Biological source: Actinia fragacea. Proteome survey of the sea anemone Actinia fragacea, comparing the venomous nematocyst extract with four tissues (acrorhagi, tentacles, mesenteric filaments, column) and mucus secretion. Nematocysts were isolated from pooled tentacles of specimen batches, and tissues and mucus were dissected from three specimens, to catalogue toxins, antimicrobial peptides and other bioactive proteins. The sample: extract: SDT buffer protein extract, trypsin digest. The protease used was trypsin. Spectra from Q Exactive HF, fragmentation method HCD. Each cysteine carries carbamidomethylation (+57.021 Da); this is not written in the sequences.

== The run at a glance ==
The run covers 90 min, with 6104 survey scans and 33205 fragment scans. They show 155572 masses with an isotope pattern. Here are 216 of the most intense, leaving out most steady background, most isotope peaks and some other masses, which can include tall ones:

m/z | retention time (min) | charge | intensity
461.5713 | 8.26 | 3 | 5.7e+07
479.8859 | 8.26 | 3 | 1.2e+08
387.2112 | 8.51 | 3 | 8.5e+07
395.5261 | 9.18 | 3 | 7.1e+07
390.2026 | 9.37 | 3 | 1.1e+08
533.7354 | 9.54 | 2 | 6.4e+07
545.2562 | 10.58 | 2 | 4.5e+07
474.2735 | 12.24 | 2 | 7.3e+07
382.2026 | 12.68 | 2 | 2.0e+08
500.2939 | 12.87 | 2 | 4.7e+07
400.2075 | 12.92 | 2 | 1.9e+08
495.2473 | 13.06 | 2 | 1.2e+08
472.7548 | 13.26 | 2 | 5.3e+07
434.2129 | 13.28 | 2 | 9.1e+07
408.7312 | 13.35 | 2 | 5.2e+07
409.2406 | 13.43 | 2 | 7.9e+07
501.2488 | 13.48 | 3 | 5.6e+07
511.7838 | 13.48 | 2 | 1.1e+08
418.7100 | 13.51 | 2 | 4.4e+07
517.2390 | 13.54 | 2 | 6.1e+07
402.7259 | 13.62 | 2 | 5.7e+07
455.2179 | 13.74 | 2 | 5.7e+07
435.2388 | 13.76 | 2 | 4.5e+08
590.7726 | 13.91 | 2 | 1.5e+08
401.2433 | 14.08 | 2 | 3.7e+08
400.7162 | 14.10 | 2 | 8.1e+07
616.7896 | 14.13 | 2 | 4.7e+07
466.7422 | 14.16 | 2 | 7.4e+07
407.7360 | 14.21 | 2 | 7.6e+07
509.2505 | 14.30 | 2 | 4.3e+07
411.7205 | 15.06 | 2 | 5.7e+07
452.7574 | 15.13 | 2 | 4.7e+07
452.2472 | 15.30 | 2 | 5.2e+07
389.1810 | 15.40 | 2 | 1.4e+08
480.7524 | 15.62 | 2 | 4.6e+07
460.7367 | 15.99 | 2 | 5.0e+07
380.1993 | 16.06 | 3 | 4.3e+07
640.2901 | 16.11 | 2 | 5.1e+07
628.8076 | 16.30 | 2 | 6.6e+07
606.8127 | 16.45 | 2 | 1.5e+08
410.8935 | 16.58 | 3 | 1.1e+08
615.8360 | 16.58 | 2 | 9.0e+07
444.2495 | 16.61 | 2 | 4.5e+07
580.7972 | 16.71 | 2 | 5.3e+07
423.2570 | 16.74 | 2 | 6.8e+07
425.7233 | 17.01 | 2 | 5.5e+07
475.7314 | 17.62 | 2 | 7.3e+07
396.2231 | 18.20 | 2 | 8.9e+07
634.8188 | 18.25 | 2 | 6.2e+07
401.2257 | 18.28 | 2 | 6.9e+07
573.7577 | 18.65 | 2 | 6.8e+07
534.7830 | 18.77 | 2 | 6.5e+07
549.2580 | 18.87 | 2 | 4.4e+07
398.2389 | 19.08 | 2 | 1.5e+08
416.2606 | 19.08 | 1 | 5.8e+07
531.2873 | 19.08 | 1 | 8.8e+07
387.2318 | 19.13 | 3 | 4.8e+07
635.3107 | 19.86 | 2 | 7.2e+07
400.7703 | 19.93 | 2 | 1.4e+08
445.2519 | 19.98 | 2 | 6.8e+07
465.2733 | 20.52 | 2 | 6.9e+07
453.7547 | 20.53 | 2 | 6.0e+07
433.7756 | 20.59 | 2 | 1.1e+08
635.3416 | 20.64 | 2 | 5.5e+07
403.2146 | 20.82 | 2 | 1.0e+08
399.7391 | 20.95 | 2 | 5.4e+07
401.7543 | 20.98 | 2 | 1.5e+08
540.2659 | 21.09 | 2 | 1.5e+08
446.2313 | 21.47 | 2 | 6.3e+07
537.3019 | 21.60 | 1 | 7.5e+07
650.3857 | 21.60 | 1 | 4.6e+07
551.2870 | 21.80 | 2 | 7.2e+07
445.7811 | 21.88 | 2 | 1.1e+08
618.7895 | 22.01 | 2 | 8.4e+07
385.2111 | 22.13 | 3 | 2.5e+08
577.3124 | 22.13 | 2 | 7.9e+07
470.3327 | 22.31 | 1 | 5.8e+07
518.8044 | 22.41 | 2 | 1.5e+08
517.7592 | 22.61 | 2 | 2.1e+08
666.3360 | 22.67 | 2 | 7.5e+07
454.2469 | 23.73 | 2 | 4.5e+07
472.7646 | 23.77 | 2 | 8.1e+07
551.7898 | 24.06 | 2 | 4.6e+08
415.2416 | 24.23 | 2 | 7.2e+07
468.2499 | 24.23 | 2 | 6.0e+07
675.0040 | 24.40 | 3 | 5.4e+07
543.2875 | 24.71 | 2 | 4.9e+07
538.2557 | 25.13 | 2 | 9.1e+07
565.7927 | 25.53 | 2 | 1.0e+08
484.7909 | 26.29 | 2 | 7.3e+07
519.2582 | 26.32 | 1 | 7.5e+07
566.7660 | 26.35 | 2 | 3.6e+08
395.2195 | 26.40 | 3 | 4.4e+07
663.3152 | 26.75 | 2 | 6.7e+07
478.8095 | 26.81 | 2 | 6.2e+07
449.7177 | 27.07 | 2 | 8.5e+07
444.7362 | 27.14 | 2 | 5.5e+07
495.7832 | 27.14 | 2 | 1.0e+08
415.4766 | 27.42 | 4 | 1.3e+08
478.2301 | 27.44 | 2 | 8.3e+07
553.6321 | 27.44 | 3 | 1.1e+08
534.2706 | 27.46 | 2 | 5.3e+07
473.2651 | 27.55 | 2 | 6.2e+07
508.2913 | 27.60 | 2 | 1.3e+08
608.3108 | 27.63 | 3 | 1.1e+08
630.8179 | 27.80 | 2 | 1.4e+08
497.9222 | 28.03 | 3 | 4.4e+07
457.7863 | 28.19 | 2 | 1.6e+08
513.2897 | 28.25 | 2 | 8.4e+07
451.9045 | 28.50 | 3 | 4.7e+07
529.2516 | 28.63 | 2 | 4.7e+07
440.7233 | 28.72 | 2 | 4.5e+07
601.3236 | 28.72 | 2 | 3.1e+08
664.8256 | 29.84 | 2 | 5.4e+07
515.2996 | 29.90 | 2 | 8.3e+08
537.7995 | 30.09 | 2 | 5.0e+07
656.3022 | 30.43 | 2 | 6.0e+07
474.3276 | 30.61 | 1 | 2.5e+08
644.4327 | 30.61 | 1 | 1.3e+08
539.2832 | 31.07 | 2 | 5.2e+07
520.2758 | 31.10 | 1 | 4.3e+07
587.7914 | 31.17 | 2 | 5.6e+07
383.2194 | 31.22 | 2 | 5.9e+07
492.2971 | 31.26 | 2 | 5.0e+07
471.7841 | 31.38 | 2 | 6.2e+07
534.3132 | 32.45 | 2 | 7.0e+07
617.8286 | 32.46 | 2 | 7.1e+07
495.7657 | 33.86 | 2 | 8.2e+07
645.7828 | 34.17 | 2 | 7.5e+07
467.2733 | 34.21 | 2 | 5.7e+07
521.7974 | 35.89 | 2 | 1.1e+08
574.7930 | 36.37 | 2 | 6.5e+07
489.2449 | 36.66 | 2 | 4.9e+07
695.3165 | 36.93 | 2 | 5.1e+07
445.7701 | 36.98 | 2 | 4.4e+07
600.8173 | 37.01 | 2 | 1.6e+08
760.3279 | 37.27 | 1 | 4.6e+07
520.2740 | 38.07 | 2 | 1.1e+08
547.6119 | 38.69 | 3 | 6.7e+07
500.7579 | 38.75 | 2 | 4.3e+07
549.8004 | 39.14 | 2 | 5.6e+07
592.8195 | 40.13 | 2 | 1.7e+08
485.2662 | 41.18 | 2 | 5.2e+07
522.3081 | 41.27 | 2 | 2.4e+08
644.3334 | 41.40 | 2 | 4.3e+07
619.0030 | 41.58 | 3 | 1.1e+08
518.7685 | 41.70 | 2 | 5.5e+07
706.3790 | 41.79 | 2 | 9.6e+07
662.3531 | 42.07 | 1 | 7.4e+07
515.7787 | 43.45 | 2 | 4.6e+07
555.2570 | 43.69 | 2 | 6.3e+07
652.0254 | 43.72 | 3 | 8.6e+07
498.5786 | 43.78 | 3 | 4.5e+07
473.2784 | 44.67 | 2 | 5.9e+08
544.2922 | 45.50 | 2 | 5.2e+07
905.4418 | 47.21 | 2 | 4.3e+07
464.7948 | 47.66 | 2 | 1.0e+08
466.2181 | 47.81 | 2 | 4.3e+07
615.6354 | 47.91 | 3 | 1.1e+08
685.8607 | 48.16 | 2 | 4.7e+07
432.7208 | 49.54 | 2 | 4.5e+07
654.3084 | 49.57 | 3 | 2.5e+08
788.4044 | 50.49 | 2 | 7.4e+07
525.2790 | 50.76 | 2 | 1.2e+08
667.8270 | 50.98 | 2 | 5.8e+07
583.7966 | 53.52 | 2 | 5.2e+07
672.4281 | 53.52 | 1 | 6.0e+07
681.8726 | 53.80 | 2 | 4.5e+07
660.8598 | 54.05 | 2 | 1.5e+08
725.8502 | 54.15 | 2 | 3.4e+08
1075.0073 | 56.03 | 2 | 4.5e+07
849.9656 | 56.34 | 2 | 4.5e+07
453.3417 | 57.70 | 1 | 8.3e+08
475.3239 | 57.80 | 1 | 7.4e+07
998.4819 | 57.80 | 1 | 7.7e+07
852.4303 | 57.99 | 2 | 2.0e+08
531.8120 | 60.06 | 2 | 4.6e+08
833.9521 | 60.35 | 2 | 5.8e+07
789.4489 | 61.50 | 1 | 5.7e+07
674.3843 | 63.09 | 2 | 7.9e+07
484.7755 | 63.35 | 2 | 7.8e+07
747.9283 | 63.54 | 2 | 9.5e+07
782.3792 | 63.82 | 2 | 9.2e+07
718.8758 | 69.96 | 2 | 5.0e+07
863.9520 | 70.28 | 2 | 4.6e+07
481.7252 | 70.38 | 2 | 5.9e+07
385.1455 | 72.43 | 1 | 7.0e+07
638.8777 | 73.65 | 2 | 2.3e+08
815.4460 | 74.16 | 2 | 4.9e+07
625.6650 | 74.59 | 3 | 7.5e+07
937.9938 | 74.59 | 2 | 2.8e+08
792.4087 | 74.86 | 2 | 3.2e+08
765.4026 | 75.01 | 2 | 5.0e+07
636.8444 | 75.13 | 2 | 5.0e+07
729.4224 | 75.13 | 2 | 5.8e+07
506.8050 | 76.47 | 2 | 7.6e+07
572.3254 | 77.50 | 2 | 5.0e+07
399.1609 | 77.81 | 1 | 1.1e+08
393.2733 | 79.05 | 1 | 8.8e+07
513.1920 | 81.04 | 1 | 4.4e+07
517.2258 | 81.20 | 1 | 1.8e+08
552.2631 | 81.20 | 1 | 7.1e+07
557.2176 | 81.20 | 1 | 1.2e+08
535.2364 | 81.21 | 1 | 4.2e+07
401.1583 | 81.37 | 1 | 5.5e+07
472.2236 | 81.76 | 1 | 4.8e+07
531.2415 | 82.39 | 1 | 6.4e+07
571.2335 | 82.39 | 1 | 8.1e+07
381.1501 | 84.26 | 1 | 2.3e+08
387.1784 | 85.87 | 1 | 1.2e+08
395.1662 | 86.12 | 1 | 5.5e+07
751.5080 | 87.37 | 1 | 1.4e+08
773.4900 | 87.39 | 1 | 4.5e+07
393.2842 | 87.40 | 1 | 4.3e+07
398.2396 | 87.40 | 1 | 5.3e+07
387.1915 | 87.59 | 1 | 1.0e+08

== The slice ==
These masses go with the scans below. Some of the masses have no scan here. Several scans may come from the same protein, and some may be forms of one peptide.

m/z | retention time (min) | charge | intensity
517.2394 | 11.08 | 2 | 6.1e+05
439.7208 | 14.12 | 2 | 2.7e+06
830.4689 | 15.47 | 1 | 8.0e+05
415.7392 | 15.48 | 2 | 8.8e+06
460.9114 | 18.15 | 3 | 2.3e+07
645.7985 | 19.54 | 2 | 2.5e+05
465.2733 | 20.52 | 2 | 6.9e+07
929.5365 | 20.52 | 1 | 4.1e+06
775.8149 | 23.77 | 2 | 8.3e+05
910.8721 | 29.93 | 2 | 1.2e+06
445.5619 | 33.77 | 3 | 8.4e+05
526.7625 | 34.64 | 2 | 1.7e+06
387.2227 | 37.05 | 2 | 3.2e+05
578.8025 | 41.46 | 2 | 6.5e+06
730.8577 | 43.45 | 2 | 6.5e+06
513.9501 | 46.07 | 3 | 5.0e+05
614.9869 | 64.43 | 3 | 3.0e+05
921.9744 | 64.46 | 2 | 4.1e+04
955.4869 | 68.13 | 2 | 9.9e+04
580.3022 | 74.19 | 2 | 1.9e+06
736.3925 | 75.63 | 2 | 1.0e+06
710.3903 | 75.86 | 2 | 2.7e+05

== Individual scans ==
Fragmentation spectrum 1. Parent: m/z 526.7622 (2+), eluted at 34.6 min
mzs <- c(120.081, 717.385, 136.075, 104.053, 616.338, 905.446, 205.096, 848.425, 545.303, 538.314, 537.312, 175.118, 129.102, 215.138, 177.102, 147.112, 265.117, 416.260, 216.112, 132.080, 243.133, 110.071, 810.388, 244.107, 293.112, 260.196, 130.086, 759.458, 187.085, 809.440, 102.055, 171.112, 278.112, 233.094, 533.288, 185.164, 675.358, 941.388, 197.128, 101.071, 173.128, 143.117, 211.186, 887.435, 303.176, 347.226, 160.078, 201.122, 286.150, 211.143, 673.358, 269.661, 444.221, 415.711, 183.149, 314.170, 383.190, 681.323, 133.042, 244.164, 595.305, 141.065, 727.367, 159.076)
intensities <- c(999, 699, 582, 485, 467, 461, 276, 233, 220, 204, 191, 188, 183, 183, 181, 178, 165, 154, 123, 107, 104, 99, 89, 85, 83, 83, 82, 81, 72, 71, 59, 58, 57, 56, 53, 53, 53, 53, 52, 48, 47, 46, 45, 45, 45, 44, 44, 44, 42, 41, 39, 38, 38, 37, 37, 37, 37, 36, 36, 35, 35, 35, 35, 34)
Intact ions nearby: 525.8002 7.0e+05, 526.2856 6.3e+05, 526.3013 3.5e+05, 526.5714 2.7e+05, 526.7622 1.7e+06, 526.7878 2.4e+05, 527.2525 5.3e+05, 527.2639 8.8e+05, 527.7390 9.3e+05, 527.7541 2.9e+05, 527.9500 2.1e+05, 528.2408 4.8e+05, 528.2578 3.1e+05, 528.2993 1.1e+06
Possible identities:
1) FGMTAELQR (99%)
From: Transgelin (LOC116290234, A0A6P8HBT5, Actinia tenebrosa)
Peak labels: 175.118 = y1 | 303.176 = y2 | 416.260 = y3 | 545.303 = y4 | 616.338 = y5 | 717.385 = y6 | 848.425 = y7 | 905.446 = y8 | 205.096 = b2 | 286.150 = y2-NH3 | 415.711 = y7-H2O++ | 887.435 = y8-H2O | 444.221 = y8-H2O++ | 187.085 = b2-H2O | 177.102 = a2 | 215.138 = internal EL-CO | 233.094 = internal MT | 243.133 = internal EL | 314.170 = internal AEL | 101.071 = Imm-Q | 102.055 = Imm-E | 104.053 = Imm-M | 120.081 = Imm-F

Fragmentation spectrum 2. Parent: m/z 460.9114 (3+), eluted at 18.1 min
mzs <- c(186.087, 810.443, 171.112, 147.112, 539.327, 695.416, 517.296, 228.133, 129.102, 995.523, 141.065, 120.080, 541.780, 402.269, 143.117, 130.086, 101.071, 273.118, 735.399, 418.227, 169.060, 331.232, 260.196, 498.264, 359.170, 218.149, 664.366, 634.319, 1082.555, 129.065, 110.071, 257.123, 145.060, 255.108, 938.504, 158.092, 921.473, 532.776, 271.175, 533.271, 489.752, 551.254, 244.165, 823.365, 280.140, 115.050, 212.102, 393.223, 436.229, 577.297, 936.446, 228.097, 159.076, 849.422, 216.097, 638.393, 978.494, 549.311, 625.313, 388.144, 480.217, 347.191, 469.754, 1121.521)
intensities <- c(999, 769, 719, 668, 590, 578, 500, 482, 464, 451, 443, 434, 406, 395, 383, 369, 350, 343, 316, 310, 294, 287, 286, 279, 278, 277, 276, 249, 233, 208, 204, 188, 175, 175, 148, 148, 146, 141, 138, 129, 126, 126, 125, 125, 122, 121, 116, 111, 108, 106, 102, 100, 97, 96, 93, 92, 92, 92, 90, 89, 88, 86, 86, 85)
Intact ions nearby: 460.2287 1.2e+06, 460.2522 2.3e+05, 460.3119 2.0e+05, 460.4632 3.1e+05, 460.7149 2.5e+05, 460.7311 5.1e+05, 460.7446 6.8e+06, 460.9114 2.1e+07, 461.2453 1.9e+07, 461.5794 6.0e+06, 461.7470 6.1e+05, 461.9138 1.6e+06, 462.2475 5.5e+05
Possible identities:
1) LGGASGQDGVHAALK (99%)
From: Transgelin (LOC116290234, A0A6P8HBT5, Actinia tenebrosa)
Peak labels: 147.112 = y1 | 260.196 = y2 | 331.232 = y3 | 402.269 = y4 | 539.327 = y5 | 638.393 = y6 | 695.416 = y7 | 810.443 = y8 | 938.504 = y9 | 469.754 = y9++ | 995.523 = y10 | 498.264 = y10++ | 1082.555 = y11 | 541.780 = y11++ | 577.297 = y12++ | 634.319 = y14++ | 171.112 = b2 | 228.133 = b3 | 1121.521 = b13 | 129.102 = y1-H2O | 130.086 = y1-NH3 | 921.473 = y9-NH3 | 978.494 = y10-NH3 | 489.752 = y10-NH3++ | 532.776 = y11-H2O++ | 533.271 = y11-NH3++ | 625.313 = y14-H2O++ | 143.117 = a2 | 115.050 = internal GG | 129.065 = internal GA | 141.065 = internal AS-H2O | 145.060 = internal SG | 158.092 = internal GQ-CO | 159.076 = internal AS | 186.087 = internal GQ | 216.097 = internal GAS | 255.108 = internal SGQ-H2O | 273.118 = internal SGQ | 280.140 = internal HAA | 388.144 = internal SGQD | 393.223 = internal HAAL | 101.071 = Imm-Q | 110.071 = Imm-H

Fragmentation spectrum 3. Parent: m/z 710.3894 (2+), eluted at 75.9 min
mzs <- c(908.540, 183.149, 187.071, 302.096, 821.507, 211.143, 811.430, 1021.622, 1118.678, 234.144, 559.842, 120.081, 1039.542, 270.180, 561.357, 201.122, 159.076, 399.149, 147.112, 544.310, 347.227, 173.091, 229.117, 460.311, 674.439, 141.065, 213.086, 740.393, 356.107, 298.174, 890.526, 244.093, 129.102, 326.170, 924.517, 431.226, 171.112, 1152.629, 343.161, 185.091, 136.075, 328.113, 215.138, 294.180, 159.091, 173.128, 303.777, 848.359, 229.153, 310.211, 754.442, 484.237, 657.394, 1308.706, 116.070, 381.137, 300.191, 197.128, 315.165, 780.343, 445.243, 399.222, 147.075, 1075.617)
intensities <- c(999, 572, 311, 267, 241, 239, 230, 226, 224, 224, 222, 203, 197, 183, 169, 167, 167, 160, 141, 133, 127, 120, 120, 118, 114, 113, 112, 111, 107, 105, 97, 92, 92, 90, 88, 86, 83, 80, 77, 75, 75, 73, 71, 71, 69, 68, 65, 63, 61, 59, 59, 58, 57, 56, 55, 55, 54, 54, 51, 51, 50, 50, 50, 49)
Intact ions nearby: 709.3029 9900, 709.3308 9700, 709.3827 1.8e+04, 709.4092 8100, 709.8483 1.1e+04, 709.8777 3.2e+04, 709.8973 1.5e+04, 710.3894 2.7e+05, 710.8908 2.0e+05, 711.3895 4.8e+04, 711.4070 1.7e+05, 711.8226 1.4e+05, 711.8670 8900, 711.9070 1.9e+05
Possible identities:
1) ADDPISFLTLLSK (99%)
From: Coatomer subunit beta (LOC116298079, A0A6P8IBR2, Actinia tenebrosa)
Peak labels: 147.112 = y1 | 234.144 = y2 | 347.227 = y3 | 460.311 = y4 | 561.357 = y5 | 674.439 = y6 | 821.507 = y7 | 908.540 = y8 | 1021.622 = y9 | 1118.678 = y10 | 559.842 = y10++ | 187.071 = b2 | 302.096 = b3 | 399.149 = b4 | 129.102 = y1-H2O | 890.526 = y8-H2O | 381.137 = b4-H2O | 159.076 = a2 | 173.128 = internal IS-CO | 183.149 = internal PI-CO | 185.091 = internal DP-CO | 197.128 = internal LT-H2O | 201.122 = internal IS | 211.143 = internal PI | 213.086 = internal DP | 215.138 = internal LT | 298.174 = internal PIS | 326.170 = internal DPI | 328.113 = internal DDP | 445.243 = internal PISF | 120.081 = Imm-F

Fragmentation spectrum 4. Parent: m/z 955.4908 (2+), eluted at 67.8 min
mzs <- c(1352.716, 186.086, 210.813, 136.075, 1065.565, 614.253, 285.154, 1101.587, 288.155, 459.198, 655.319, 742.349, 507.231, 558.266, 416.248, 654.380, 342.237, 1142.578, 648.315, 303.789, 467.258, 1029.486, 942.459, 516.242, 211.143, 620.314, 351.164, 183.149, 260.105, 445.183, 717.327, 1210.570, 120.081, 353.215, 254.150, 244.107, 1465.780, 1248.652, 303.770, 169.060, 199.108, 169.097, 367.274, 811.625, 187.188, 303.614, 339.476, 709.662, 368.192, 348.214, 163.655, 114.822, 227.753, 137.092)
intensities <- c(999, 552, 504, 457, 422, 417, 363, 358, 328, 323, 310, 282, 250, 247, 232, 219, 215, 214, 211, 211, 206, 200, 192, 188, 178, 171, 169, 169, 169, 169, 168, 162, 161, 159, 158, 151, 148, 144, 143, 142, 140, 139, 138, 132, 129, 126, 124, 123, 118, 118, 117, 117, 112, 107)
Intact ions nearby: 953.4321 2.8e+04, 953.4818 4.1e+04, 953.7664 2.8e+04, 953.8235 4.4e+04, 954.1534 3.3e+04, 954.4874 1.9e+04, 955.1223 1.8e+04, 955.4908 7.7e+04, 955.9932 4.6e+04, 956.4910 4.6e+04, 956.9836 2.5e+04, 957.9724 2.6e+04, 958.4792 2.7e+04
Possible identities:
1) GQVCLPIISPENWKPAT (99%)
From: E2 ubiquitin-conjugating enzyme (LOC116296149, A0A6P8I5F4, Actinia tenebrosa)
Peak labels: 288.155 = y3 | 416.248 = y4 | 942.459 = y8 | 1029.486 = y9 | 1142.578 = y10 | 1352.716 = y12 | 1465.780 = y13 | 186.086 = b2 | 285.154 = b3 | 445.183 = b4 | 558.266 = b5 | 655.319 = b6 | 1065.565 = b10 | 169.060 = b2-NH3

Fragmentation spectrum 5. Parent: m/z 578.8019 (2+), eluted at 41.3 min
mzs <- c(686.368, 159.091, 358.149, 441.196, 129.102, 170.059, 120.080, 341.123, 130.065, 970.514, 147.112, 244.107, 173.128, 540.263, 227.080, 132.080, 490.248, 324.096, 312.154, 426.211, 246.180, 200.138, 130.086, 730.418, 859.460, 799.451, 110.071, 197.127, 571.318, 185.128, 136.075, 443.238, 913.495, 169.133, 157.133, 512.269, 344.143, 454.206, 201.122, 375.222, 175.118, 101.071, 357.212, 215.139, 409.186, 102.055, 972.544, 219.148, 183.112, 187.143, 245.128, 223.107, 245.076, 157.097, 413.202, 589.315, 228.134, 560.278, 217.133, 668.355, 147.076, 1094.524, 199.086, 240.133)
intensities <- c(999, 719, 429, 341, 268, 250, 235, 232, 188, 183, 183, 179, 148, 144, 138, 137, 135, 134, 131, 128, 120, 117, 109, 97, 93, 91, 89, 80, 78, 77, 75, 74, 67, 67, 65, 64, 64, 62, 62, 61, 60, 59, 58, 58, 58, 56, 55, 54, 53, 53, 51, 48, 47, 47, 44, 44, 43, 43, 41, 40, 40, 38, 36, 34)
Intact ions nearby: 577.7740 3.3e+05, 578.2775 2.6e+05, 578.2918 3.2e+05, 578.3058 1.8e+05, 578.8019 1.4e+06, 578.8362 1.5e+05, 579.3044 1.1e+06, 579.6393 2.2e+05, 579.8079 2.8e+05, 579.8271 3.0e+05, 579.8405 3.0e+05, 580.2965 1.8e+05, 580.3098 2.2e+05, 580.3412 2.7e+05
Possible identities:
1) WGNIPVDEVK (99%)
From: Uncharacterized protein LOC116302668 (LOC116302668, A0A6P8IM20, Actinia tenebrosa)
Peak labels: 147.112 = y1 | 246.180 = y2 | 375.222 = y3 | 490.248 = y4 | 589.315 = y5 | 686.368 = y6 | 799.451 = y7 | 913.495 = y8 | 970.514 = y9 | 244.107 = b2 | 358.149 = b3 | 129.102 = y1-H2O | 130.086 = y1-NH3 | 357.212 = y3-H2O | 668.355 = y6-H2O | 341.123 = b3-NH3 | 454.206 = b4-NH3 | 169.133 = internal PV-CO | 197.127 = internal PV | 200.138 = internal NI-CO | 228.134 = internal NI | 245.076 = internal DE | 312.154 = internal PVD | 344.143 = internal VDE | 441.196 = internal PVDE | 540.263 = internal PVDEV | 102.055 = Imm-E | 159.091 = Imm-W

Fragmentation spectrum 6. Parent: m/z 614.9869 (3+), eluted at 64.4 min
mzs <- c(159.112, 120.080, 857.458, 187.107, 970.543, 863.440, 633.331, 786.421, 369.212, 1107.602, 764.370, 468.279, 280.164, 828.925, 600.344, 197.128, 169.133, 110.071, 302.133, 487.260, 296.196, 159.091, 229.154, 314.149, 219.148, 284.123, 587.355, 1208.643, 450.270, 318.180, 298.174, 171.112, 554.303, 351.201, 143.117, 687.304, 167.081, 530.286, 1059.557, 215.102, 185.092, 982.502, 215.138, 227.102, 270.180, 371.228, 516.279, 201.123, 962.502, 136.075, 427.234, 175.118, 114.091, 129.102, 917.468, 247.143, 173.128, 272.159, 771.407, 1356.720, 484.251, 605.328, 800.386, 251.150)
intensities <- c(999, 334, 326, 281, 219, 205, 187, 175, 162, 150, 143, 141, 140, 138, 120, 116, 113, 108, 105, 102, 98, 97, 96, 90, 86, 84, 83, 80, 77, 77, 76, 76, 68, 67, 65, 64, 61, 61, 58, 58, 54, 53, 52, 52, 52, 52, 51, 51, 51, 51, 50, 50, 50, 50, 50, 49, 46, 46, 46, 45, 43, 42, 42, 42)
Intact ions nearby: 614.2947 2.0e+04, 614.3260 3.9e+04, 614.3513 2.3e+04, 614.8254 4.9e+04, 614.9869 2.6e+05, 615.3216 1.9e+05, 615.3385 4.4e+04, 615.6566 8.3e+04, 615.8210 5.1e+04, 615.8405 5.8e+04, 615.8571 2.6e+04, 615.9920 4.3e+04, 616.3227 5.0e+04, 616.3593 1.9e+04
Possible identities:
1) SVDSVFTHLAWINTPR (99%)
From: thioredoxin-dependent peroxiredoxin (LOC116302337, A0A6P8IL11, Actinia tenebrosa)
Peak labels: 175.118 = y1 | 487.260 = y4 | 600.344 = y5 | 786.421 = y6 | 857.458 = y7 | 970.543 = y8 | 1107.602 = y9 | 554.303 = y9++ | 1208.643 = y10 | 771.407 = y13++ | 828.925 = y14++ | 187.107 = b2 | 302.133 = b3 | 284.123 = b3-H2O | 159.112 = a2 | 215.102 = internal VD | 219.148 = internal VF-CO | 247.143 = internal VF | 251.150 = internal HL | 110.071 = Imm-H | 120.080 = Imm-F | 159.091 = Imm-W

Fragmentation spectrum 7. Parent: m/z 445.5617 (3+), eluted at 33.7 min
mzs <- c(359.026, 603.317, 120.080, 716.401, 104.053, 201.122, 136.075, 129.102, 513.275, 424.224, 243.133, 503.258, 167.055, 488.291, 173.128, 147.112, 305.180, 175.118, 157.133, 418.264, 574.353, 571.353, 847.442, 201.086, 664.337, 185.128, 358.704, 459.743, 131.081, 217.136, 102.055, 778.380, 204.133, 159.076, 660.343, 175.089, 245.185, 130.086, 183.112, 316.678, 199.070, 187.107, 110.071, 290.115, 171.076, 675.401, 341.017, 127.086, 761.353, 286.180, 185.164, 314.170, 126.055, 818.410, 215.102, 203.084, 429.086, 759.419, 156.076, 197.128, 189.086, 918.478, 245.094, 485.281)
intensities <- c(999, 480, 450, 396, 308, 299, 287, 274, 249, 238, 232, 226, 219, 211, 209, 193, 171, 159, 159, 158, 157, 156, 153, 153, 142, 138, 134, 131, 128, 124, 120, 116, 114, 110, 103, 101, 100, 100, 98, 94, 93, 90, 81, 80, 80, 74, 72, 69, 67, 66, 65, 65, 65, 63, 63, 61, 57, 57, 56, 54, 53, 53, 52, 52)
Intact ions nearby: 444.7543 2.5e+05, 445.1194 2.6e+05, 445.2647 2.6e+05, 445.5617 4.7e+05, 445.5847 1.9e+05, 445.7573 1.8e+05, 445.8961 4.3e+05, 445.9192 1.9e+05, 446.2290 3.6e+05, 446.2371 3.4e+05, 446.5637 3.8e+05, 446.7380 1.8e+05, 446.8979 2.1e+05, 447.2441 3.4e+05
Possible identities:
1) ESLSAMLDANKR (99%)
From: Coatomer subunit beta (LOC116298079, A0A6P8IBR2, Actinia tenebrosa)
Peak labels: 175.118 = y1 | 488.291 = y4 | 603.317 = y5 | 716.401 = y6 | 358.704 = y6++ | 847.442 = y7 | 424.224 = y7++ | 918.478 = y8 | 459.743 = y8++ | 503.258 = y9++ | 199.070 = b2-H2O | 102.055 = a1 | 189.086 = a2 | 290.115 = internal SAM | 104.053 = Imm-M

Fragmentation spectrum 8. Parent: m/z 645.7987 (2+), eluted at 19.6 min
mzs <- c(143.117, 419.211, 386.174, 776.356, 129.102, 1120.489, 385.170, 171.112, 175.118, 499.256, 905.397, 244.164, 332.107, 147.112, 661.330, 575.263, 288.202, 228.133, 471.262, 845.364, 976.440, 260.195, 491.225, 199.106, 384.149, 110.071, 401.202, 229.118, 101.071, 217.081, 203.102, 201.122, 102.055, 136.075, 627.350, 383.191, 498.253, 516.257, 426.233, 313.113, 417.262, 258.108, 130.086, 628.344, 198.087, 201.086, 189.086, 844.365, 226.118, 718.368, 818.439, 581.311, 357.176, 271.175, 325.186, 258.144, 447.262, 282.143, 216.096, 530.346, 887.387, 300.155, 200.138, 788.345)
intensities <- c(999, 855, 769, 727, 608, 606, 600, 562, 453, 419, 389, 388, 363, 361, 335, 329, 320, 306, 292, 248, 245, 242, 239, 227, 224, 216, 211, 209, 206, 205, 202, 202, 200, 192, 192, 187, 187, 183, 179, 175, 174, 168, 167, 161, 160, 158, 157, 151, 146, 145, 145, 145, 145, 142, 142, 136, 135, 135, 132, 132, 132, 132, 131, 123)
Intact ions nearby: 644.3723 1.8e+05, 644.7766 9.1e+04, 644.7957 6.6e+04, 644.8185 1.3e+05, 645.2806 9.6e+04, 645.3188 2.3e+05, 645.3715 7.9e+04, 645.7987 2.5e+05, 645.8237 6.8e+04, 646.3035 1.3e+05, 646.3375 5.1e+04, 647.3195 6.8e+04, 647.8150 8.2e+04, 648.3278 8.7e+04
Possible identities:
1) AVGSAEN[+0.9840]GLSCPK (99%)
From: Ficolin-2-like (LOC116295107, A0A6P8I1D3, Actinia tenebrosa)
Peak labels: 147.112 = y1 | 244.164 = y2 | 491.225 = y4 | 661.330 = y6 | 776.356 = y7 | 905.397 = y8 | 976.440 = y9 | 1120.489 = y11 | 171.112 = b2 | 228.133 = b3 | 129.102 = y1-H2O | 130.086 = y1-NH3 | 887.387 = y8-H2O | 143.117 = a2 | 200.138 = a3 | 198.087 = internal GSA-H2O | 216.096 = internal GSA | 258.144 = internal GLS | 102.055 = Imm-E

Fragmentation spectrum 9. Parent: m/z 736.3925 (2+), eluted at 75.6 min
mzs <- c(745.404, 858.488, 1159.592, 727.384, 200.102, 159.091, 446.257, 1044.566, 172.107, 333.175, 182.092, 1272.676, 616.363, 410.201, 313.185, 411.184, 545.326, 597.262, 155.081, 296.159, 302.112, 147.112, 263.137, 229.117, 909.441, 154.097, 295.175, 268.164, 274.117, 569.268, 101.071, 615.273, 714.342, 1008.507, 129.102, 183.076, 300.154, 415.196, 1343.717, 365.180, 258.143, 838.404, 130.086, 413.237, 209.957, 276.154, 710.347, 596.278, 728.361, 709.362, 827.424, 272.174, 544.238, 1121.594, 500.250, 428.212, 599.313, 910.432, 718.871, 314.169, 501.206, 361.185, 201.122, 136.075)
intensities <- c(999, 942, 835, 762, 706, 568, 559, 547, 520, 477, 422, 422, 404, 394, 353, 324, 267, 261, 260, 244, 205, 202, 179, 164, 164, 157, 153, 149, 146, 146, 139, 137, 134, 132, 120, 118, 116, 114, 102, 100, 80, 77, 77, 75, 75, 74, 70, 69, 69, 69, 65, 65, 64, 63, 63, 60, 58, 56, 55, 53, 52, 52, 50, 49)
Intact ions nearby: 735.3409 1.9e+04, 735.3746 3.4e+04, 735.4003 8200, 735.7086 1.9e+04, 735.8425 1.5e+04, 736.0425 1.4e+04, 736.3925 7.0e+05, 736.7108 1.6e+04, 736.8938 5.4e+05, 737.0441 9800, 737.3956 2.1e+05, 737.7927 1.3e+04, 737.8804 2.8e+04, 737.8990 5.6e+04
Possible identities:
1) QAIDWIEAVLGEK (99%)
From: Transgelin (LOC116290234, A0A6P8HBT5, Actinia tenebrosa)
Peak labels: 147.112 = y1 | 276.154 = y2 | 333.175 = y3 | 446.257 = y4 | 545.326 = y5 | 616.363 = y6 | 745.404 = y7 | 858.488 = y8 | 1044.566 = y9 | 1159.592 = y10 | 1272.676 = y11 | 1343.717 = y12 | 200.102 = b2 | 313.185 = b3 | 428.212 = b4 | 129.102 = y1-H2O | 130.086 = y1-NH3 | 258.143 = y2-H2O | 182.092 = b2-H2O | 183.076 = b2-NH3 | 295.175 = b3-H2O | 296.159 = b3-NH3 | 410.201 = b4-H2O | 411.184 = b4-NH3 | 596.278 = b5-H2O | 597.262 = b5-NH3 | 709.362 = b6-H2O | 710.347 = b6-NH3 | 838.404 = b7-H2O | 909.441 = b8-H2O | 910.432 = b8-NH3 | 1008.507 = b9-H2O | 1121.594 = b10-H2O | 101.071 = a1 | 172.107 = a2 | 201.122 = internal ID-CO | 229.117 = internal ID | 274.117 = internal DW-CO | 300.154 = internal AID | 302.112 = internal DW | 314.169 = internal IEA | 413.237 = internal IEAV | 415.196 = internal IDW | 500.250 = internal WIEA | 544.238 = internal DWIE | 159.091 = Imm-W

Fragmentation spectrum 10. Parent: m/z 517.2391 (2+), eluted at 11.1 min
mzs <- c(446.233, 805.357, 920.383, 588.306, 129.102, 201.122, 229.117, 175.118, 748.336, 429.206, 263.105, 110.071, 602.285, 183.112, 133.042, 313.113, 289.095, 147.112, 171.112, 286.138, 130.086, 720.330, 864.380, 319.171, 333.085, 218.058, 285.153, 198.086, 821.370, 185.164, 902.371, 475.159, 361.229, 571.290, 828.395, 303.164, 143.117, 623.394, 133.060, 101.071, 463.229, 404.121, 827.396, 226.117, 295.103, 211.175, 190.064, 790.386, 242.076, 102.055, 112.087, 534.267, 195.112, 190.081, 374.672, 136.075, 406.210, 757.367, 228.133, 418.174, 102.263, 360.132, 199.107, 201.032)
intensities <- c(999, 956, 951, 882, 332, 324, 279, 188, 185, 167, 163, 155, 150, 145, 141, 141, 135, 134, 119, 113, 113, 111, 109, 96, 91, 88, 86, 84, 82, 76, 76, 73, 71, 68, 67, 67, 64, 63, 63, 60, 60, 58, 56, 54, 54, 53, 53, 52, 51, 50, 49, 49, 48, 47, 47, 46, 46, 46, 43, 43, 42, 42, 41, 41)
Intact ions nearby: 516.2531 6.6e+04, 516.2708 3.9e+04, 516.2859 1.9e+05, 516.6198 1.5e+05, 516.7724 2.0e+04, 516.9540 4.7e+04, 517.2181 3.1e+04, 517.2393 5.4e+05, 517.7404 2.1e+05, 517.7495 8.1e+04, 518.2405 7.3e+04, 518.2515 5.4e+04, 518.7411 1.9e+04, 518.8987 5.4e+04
Possible identities:
1) IDGCAAPSSR (99%)
From: Uncharacterized protein LOC116302668 (LOC116302668, A0A6P8IM20, Actinia tenebrosa)
Peak labels: 175.118 = y1 | 446.233 = y4 | 588.306 = y6 | 748.336 = y7 | 374.672 = y7++ | 805.357 = y8 | 920.383 = y9 | 229.117 = b2 | 286.138 = b3 | 429.206 = y4-NH3 | 902.371 = y9-H2O | 201.122 = a2 | 190.064 = internal GC-CO | 218.058 = internal GC | 289.095 = internal GCA | 333.085 = internal DGC | 360.132 = internal GCAA | 404.121 = internal DGCA | 112.087 = Imm-R-NH3 | 133.042 = Imm-C(cam)

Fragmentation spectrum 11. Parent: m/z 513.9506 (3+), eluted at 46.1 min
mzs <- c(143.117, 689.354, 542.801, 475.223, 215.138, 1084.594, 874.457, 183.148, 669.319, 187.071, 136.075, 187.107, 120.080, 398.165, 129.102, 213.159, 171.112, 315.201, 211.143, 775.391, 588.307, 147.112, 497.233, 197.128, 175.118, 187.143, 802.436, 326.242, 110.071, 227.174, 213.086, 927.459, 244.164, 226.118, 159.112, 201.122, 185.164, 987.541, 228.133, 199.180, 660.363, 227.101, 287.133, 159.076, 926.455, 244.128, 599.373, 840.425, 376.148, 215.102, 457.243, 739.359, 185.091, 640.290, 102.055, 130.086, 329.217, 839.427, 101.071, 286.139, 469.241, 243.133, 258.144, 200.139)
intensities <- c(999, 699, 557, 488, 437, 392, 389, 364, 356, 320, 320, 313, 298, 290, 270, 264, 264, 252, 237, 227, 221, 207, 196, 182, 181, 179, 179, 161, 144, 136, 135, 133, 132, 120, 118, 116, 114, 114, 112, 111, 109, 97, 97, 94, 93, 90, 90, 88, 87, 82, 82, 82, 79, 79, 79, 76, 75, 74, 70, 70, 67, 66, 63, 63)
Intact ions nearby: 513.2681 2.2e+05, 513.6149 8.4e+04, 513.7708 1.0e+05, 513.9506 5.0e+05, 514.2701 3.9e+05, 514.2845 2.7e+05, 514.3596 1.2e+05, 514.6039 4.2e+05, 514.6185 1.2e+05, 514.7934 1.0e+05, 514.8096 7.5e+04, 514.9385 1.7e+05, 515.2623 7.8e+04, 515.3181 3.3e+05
Possible identities:
1) GLGEVPIVDDELRK (99%)
From: Coatomer subunit beta (LOC116298079, A0A6P8IBR2, Actinia tenebrosa)
Peak labels: 147.112 = y1 | 660.363 = y5 | 775.391 = y6 | 874.457 = y7 | 987.541 = y8 | 1084.594 = y9 | 542.801 = y9++ | 457.243 = y12+++ | 171.112 = b2 | 228.133 = b3 | 129.102 = y1-H2O | 130.086 = y1-NH3 | 143.117 = a2 | 200.139 = a3 | 286.139 = internal GEV | 102.055 = Imm-E

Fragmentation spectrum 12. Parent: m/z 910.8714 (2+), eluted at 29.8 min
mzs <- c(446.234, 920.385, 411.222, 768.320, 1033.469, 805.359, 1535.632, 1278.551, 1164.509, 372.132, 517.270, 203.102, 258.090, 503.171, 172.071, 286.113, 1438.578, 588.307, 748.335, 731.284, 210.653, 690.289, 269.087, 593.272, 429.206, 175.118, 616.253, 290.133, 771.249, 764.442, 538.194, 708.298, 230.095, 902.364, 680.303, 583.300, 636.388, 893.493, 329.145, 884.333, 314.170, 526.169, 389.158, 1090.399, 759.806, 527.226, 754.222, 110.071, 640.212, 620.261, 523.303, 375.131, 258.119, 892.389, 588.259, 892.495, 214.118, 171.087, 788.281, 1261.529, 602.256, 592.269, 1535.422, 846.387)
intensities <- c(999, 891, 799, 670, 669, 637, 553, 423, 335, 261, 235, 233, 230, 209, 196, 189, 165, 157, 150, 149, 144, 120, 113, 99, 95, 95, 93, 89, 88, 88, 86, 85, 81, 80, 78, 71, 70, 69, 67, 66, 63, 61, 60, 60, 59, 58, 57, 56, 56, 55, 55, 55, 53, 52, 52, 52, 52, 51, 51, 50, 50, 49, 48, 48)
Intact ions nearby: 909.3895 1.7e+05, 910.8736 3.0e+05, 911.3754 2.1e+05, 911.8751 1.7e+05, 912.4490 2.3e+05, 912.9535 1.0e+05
Against scan 10, this peptide measures about 787.26 Da heavier. Recurring here: scan 10's y1, y4, y6, y7, y8 and y9. Moved by the same mass, divided by the ion's charge: scan 10's y7++ to 768.320 (y14++ here).
Possible identities:
1) NGNPCNMIDGCAAPSSR (99%)
From: Uncharacterized protein LOC116302668 (LOC116302668, A0A6P8IM20, Actinia tenebrosa)
Peak labels: 175.118 = y1 | 446.234 = y4 | 517.270 = y5 | 588.307 = y6 | 748.335 = y7 | 805.359 = y8 | 920.385 = y9 | 1033.469 = y10 | 1164.509 = y11 | 1278.551 = y12 | 1438.578 = y13 | 1535.632 = y14 | 768.320 = y14++ | 172.071 = b2 | 286.113 = b3 | 788.281 = b7 | 429.206 = y4-NH3 | 1261.529 = y12-NH3 | 759.806 = y14-NH3++ | 269.087 = b3-NH3 | 526.169 = b5-NH3 | 640.212 = b6-NH3 | 771.249 = b7-NH3 | 884.333 = b8-NH3 | 258.119 = a3 | 902.364 = parent-NH3++ | 230.095 = internal PC-CO | 258.090 = internal PC | 372.132 = internal NPC | 503.171 = internal PCNM | 616.253 = internal PCNMI | 731.284 = internal PCNMID

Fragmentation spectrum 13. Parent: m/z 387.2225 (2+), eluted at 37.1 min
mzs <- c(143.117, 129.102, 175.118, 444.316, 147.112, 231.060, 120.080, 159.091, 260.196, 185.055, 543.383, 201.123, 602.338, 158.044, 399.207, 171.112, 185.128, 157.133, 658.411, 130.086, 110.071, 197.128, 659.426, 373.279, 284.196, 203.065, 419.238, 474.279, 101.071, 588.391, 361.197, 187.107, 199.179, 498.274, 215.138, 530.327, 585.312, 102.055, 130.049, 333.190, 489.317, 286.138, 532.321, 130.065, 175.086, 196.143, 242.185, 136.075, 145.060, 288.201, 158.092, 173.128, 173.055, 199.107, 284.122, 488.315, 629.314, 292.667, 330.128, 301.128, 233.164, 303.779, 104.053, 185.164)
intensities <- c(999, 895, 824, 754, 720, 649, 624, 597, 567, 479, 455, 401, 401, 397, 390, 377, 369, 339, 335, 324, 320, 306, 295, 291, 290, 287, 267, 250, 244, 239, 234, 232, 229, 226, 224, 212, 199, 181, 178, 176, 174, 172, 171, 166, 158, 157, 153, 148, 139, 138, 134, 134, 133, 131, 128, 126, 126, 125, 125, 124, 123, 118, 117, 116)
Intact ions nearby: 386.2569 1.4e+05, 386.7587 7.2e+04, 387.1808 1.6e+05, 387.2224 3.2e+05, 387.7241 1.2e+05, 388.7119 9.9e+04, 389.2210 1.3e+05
Possible identities:
1) DDAVIIK (65%)
2) SDTPILK (10%)
3) another sequence or form (25%)
From: Histone-lysine N-methyltransferase SETDB1-like (LOC116288332, A0A6P8H3M1, Actinia tenebrosa), if the peptide is right
Peak labels (best match): 147.112 = y1 | 260.196 = y2 | 373.279 = y3 | 543.383 = y5 | 658.411 = y6 | 231.060 = b2 | 129.102 = y1-H2O | 130.086 = y1-NH3 | 242.185 = y2-H2O | 203.065 = a2

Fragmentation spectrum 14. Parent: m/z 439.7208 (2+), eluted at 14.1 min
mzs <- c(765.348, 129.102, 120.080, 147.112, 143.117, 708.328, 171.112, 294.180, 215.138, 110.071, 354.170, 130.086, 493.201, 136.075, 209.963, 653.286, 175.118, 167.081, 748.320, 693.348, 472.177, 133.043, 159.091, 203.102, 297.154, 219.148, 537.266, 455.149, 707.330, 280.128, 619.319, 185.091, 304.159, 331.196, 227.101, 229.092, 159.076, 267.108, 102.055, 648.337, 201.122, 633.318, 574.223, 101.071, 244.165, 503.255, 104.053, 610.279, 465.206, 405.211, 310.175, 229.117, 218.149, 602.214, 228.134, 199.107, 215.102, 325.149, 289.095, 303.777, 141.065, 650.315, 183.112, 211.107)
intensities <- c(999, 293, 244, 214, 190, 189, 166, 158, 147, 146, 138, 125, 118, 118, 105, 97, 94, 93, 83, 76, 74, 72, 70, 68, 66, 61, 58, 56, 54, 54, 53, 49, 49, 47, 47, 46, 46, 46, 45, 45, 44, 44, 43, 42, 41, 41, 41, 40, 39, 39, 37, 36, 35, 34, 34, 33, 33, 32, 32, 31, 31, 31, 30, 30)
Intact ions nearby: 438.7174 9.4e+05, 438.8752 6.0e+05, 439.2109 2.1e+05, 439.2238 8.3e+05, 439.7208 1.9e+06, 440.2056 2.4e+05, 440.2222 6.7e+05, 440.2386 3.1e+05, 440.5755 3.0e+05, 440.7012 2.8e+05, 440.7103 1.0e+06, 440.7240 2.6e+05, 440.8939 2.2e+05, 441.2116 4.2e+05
Possible identities:
1) IGGNNEFK (99%)
From: Uncharacterized protein LOC116302668 (LOC116302668, A0A6P8IM20, Actinia tenebrosa)
Peak labels: 147.112 = y1 | 294.180 = y2 | 537.266 = y4 | 708.328 = y6 | 765.348 = y7 | 171.112 = b2 | 228.134 = b3 | 129.102 = y1-H2O | 130.086 = y1-NH3 | 405.211 = y3-H2O | 748.320 = y7-NH3 | 325.149 = b4-NH3 | 143.117 = a2 | 229.092 = internal NN | 102.055 = Imm-E | 120.080 = Imm-F

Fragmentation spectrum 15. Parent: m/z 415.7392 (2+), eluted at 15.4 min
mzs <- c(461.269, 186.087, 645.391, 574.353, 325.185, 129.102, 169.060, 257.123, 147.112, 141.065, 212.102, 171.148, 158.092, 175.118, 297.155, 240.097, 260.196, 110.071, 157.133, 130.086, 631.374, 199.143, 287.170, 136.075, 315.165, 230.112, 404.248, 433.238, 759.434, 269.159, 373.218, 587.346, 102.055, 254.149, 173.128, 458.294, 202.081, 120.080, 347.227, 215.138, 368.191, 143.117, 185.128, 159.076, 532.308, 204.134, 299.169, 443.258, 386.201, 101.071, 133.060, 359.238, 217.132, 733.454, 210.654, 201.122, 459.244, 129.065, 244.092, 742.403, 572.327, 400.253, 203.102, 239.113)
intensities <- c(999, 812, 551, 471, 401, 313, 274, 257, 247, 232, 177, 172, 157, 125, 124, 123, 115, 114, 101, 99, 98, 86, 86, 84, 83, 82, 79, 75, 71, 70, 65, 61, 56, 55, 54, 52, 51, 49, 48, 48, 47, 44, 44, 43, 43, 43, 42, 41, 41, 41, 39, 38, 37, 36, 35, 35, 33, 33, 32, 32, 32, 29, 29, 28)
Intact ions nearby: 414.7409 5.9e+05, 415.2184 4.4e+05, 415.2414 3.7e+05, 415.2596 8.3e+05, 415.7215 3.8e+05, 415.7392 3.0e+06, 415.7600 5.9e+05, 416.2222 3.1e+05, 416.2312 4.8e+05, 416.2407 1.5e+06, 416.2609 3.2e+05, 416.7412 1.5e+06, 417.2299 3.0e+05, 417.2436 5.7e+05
Possible identities:
1) ANALGGSIK (99%)
From: Transgelin (LOC116290234, A0A6P8HBT5, Actinia tenebrosa)
Peak labels: 147.112 = y1 | 260.196 = y2 | 347.227 = y3 | 404.248 = y4 | 461.269 = y5 | 574.353 = y6 | 645.391 = y7 | 759.434 = y8 | 186.087 = b2 | 257.123 = b3 | 129.102 = y1-H2O | 130.086 = y1-NH3 | 443.258 = y5-H2O | 742.403 = y8-NH3 | 169.060 = b2-NH3 | 239.113 = b3-H2O | 240.097 = b3-NH3 | 158.092 = a2 | 157.133 = internal AL-CO | 173.128 = internal SI-CO | 185.128 = internal AL | 201.122 = internal SI | 202.081 = internal GGS | 299.169 = internal NAL | 315.165 = internal LGGS

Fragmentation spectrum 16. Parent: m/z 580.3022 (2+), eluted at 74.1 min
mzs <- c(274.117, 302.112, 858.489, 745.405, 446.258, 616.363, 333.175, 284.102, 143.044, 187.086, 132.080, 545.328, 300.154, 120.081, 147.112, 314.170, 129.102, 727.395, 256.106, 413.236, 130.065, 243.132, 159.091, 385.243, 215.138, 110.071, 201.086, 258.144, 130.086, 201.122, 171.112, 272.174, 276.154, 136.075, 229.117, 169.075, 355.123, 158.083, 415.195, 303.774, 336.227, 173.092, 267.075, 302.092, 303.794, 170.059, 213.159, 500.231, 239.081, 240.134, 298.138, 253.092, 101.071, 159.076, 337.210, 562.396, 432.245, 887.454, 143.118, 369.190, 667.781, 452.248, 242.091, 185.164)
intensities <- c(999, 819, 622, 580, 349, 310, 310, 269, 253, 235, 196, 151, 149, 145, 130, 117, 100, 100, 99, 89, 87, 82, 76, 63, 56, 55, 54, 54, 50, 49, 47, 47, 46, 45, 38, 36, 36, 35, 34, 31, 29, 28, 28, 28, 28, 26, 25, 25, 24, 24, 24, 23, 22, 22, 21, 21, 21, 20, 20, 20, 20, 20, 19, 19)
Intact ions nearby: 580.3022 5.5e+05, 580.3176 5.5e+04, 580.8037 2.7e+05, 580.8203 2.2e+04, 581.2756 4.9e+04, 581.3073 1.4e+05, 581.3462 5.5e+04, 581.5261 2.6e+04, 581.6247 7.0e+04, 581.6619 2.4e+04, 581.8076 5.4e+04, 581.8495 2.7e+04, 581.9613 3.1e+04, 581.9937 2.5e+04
Against scan 9, this peptide measures about 312.18 Da lighter. Recurring here: scan 9's y1, y2, y3, y4, y5, y6, y7 and y8.
Possible identities:
1) DWIEAVLGEK (99%)
From: Transgelin (LOC116290234, A0A6P8HBT5, Actinia tenebrosa)
Peak labels: 147.112 = y1 | 276.154 = y2 | 333.175 = y3 | 446.258 = y4 | 545.328 = y5 | 616.363 = y6 | 745.405 = y7 | 858.489 = y8 | 302.112 = b2 | 415.195 = b3 | 129.102 = y1-H2O | 130.086 = y1-NH3 | 258.144 = y2-H2O | 727.395 = y7-H2O | 284.102 = b2-H2O | 274.117 = a2 | 143.118 = internal AV-CO | 171.112 = internal AV | 173.092 = internal EA-CO | 185.164 = internal VL-CO | 201.086 = internal EA | 213.159 = internal VL | 215.138 = internal IE-CO | 243.132 = internal IE | 300.154 = internal EAV | 314.170 = internal IEA | 413.236 = internal IEAV | 159.091 = Imm-W

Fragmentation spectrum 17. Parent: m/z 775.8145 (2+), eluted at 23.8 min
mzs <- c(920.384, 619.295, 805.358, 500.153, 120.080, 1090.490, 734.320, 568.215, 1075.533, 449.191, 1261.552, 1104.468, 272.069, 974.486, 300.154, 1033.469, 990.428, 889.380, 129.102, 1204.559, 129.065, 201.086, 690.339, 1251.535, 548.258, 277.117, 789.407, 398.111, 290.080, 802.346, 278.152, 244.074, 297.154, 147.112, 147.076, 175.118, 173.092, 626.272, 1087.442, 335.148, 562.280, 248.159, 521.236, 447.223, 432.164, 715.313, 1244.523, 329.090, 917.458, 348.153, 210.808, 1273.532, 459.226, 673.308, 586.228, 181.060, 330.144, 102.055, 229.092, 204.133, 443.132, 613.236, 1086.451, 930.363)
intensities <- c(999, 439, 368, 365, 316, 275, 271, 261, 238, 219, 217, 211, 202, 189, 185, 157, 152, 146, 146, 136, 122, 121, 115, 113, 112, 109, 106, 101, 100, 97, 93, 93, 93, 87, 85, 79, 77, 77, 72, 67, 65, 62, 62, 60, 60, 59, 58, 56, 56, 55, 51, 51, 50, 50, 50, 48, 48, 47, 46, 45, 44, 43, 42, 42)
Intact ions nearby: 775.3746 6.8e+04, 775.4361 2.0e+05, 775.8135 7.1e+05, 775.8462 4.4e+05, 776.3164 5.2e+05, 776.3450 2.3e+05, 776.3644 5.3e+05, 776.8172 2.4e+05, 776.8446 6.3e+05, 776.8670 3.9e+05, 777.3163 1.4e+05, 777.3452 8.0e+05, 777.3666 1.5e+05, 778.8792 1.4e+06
Possible identities:
1) ECGNGIDADAVNCR (99%)
From: Uncharacterized protein LOC116307697 (LOC116307697, A0A6P8J2R6, Actinia tenebrosa)
Peak labels: 175.118 = y1 | 335.148 = y2 | 449.191 = y3 | 548.258 = y4 | 619.295 = y5 | 734.320 = y6 | 805.358 = y7 | 920.384 = y8 | 1033.469 = y9 | 1090.490 = y10 | 1261.552 = y12 | 290.080 = b2 | 432.164 = y3-NH3 | 1244.523 = y12-NH3 | 272.069 = b2-H2O | 329.090 = b3-H2O | 443.132 = b4-H2O | 500.153 = b5-H2O | 613.236 = b6-H2O | 102.055 = a1 | 229.092 = internal GNG | 300.154 = internal IDA

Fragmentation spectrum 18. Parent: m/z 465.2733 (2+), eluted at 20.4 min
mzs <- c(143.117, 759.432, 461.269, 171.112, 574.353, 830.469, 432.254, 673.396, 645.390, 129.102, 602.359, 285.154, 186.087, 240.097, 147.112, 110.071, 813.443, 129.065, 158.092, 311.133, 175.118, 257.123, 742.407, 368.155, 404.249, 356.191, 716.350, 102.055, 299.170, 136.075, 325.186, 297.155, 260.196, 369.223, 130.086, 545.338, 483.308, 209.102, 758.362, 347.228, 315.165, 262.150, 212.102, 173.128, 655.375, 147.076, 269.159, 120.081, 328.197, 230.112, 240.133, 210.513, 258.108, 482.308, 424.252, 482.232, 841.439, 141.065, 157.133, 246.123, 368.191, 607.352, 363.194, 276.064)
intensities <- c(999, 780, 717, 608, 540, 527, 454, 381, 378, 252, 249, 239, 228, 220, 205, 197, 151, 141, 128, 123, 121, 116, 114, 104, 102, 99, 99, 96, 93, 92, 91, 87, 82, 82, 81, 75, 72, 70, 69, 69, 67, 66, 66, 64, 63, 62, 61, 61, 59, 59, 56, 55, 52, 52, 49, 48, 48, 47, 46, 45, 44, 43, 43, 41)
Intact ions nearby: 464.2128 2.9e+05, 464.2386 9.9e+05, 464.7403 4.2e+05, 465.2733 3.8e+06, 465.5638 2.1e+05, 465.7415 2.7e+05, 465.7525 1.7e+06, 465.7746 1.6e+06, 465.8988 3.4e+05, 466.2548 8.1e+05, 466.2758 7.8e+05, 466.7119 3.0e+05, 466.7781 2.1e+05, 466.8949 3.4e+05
Compared with scan 15, this peptide measures about 99.07 Da heavier. Shared peaks include scan 15's y1, y2, y3, y4, y5, y6, y7 and y8. Moved by the same mass: that scan's b2 to 285.154 (b3 here), b3 to 356.191 (b4 here).
Possible identities:
1) VANALGGSIK (99%)
From: Transgelin (LOC116290234, A0A6P8HBT5, Actinia tenebrosa)
Peak labels: 147.112 = y1 | 260.196 = y2 | 347.228 = y3 | 404.249 = y4 | 461.269 = y5 | 574.353 = y6 | 645.390 = y7 | 759.432 = y8 | 830.469 = y9 | 171.112 = b2 | 285.154 = b3 | 356.191 = b4 | 129.102 = y1-H2O | 130.086 = y1-NH3 | 742.407 = y8-NH3 | 813.443 = y9-NH3 | 143.117 = a2 | 328.197 = a4 | 158.092 = internal AN-CO | 186.087 = internal AN | 257.123 = internal ANA | 299.170 = internal NAL | 315.165 = internal LGGS

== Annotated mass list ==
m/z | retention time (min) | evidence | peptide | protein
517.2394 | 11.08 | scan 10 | IDGCAAPSSR | Uncharacterized protein LOC116302668 (A0A6P8IM20)
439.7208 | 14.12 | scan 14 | IGGNNEFK | Uncharacterized protein LOC116302668 (A0A6P8IM20)
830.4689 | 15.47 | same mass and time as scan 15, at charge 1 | ANALGGSIK | Transgelin (A0A6P8HBT5)
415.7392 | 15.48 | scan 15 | ANALGGSIK | Transgelin (A0A6P8HBT5)
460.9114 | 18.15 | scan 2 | LGGASGQDGVHAALK | Transgelin (A0A6P8HBT5)
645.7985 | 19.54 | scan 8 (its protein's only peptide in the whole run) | AVGSAEN[+0.9840]GLSCPK | Ficolin-2-like (A0A6P8I1D3) (rests on one peptide)
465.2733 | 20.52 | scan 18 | VANALGGSIK | Transgelin (A0A6P8HBT5)
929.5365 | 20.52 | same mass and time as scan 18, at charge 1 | VANALGGSIK | Transgelin (A0A6P8HBT5)
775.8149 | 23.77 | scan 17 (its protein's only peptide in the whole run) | ECGNGIDADAVNCR | Uncharacterized protein LOC116307697 (A0A6P8J2R6) (rests on one peptide)
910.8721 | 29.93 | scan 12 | NGNPCNMIDGCAAPSSR | Uncharacterized protein LOC116302668 (A0A6P8IM20)
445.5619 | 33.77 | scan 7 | ESLSAMLDANKR | Coatomer subunit beta (A0A6P8IBR2)
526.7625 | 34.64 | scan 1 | FGMTAELQR | Transgelin (A0A6P8HBT5)
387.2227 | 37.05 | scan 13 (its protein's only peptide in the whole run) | DDAVIIK (uncertain) | Histone-lysine N-methyltransferase SETDB1-like (A0A6P8H3M1), if the peptide is right (rests on one peptide)
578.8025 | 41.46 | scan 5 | WGNIPVDEVK | Uncharacterized protein LOC116302668 (A0A6P8IM20)
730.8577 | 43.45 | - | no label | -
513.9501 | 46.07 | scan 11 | GLGEVPIVDDELRK | Coatomer subunit beta (A0A6P8IBR2)
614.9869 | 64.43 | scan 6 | SVDSVFTHLAWINTPR | thioredoxin-dependent peroxiredoxin (A0A6P8IL11)
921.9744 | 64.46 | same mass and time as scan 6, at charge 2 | SVDSVFTHLAWINTPR | thioredoxin-dependent peroxiredoxin (A0A6P8IL11)
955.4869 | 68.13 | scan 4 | GQVCLPIISPENWKPAT | E2 ubiquitin-conjugating enzyme (A0A6P8I5F4)
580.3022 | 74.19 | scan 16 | DWIEAVLGEK | Transgelin (A0A6P8HBT5)
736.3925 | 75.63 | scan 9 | QAIDWIEAVLGEK | Transgelin (A0A6P8HBT5)
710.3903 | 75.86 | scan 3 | ADDPISFLTLLSK | Coatomer subunit beta (A0A6P8IBR2)

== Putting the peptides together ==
- Scans 1, 2, 9, 15, 16 and 18: 6 peptides of Transgelin (LOC116290234, A0A6P8HBT5, Actinia tenebrosa). These scans cover residues 8-16, 29-41, 43-57 and 65-74 of its 195 residues.
- Scans 3, 7 and 11: 3 peptides of Coatomer subunit beta (LOC116298079, A0A6P8IBR2, Actinia tenebrosa). These scans cover residues 483-496, 646-657 and 676-688 of its 959 residues.
- Scans 5, 10, 12 and 14: 4 peptides of Uncharacterized protein LOC116302668 (LOC116302668, A0A6P8IM20, Actinia tenebrosa). These scans cover residues 154-163, 172-179 and 240-256 of its 382 residues.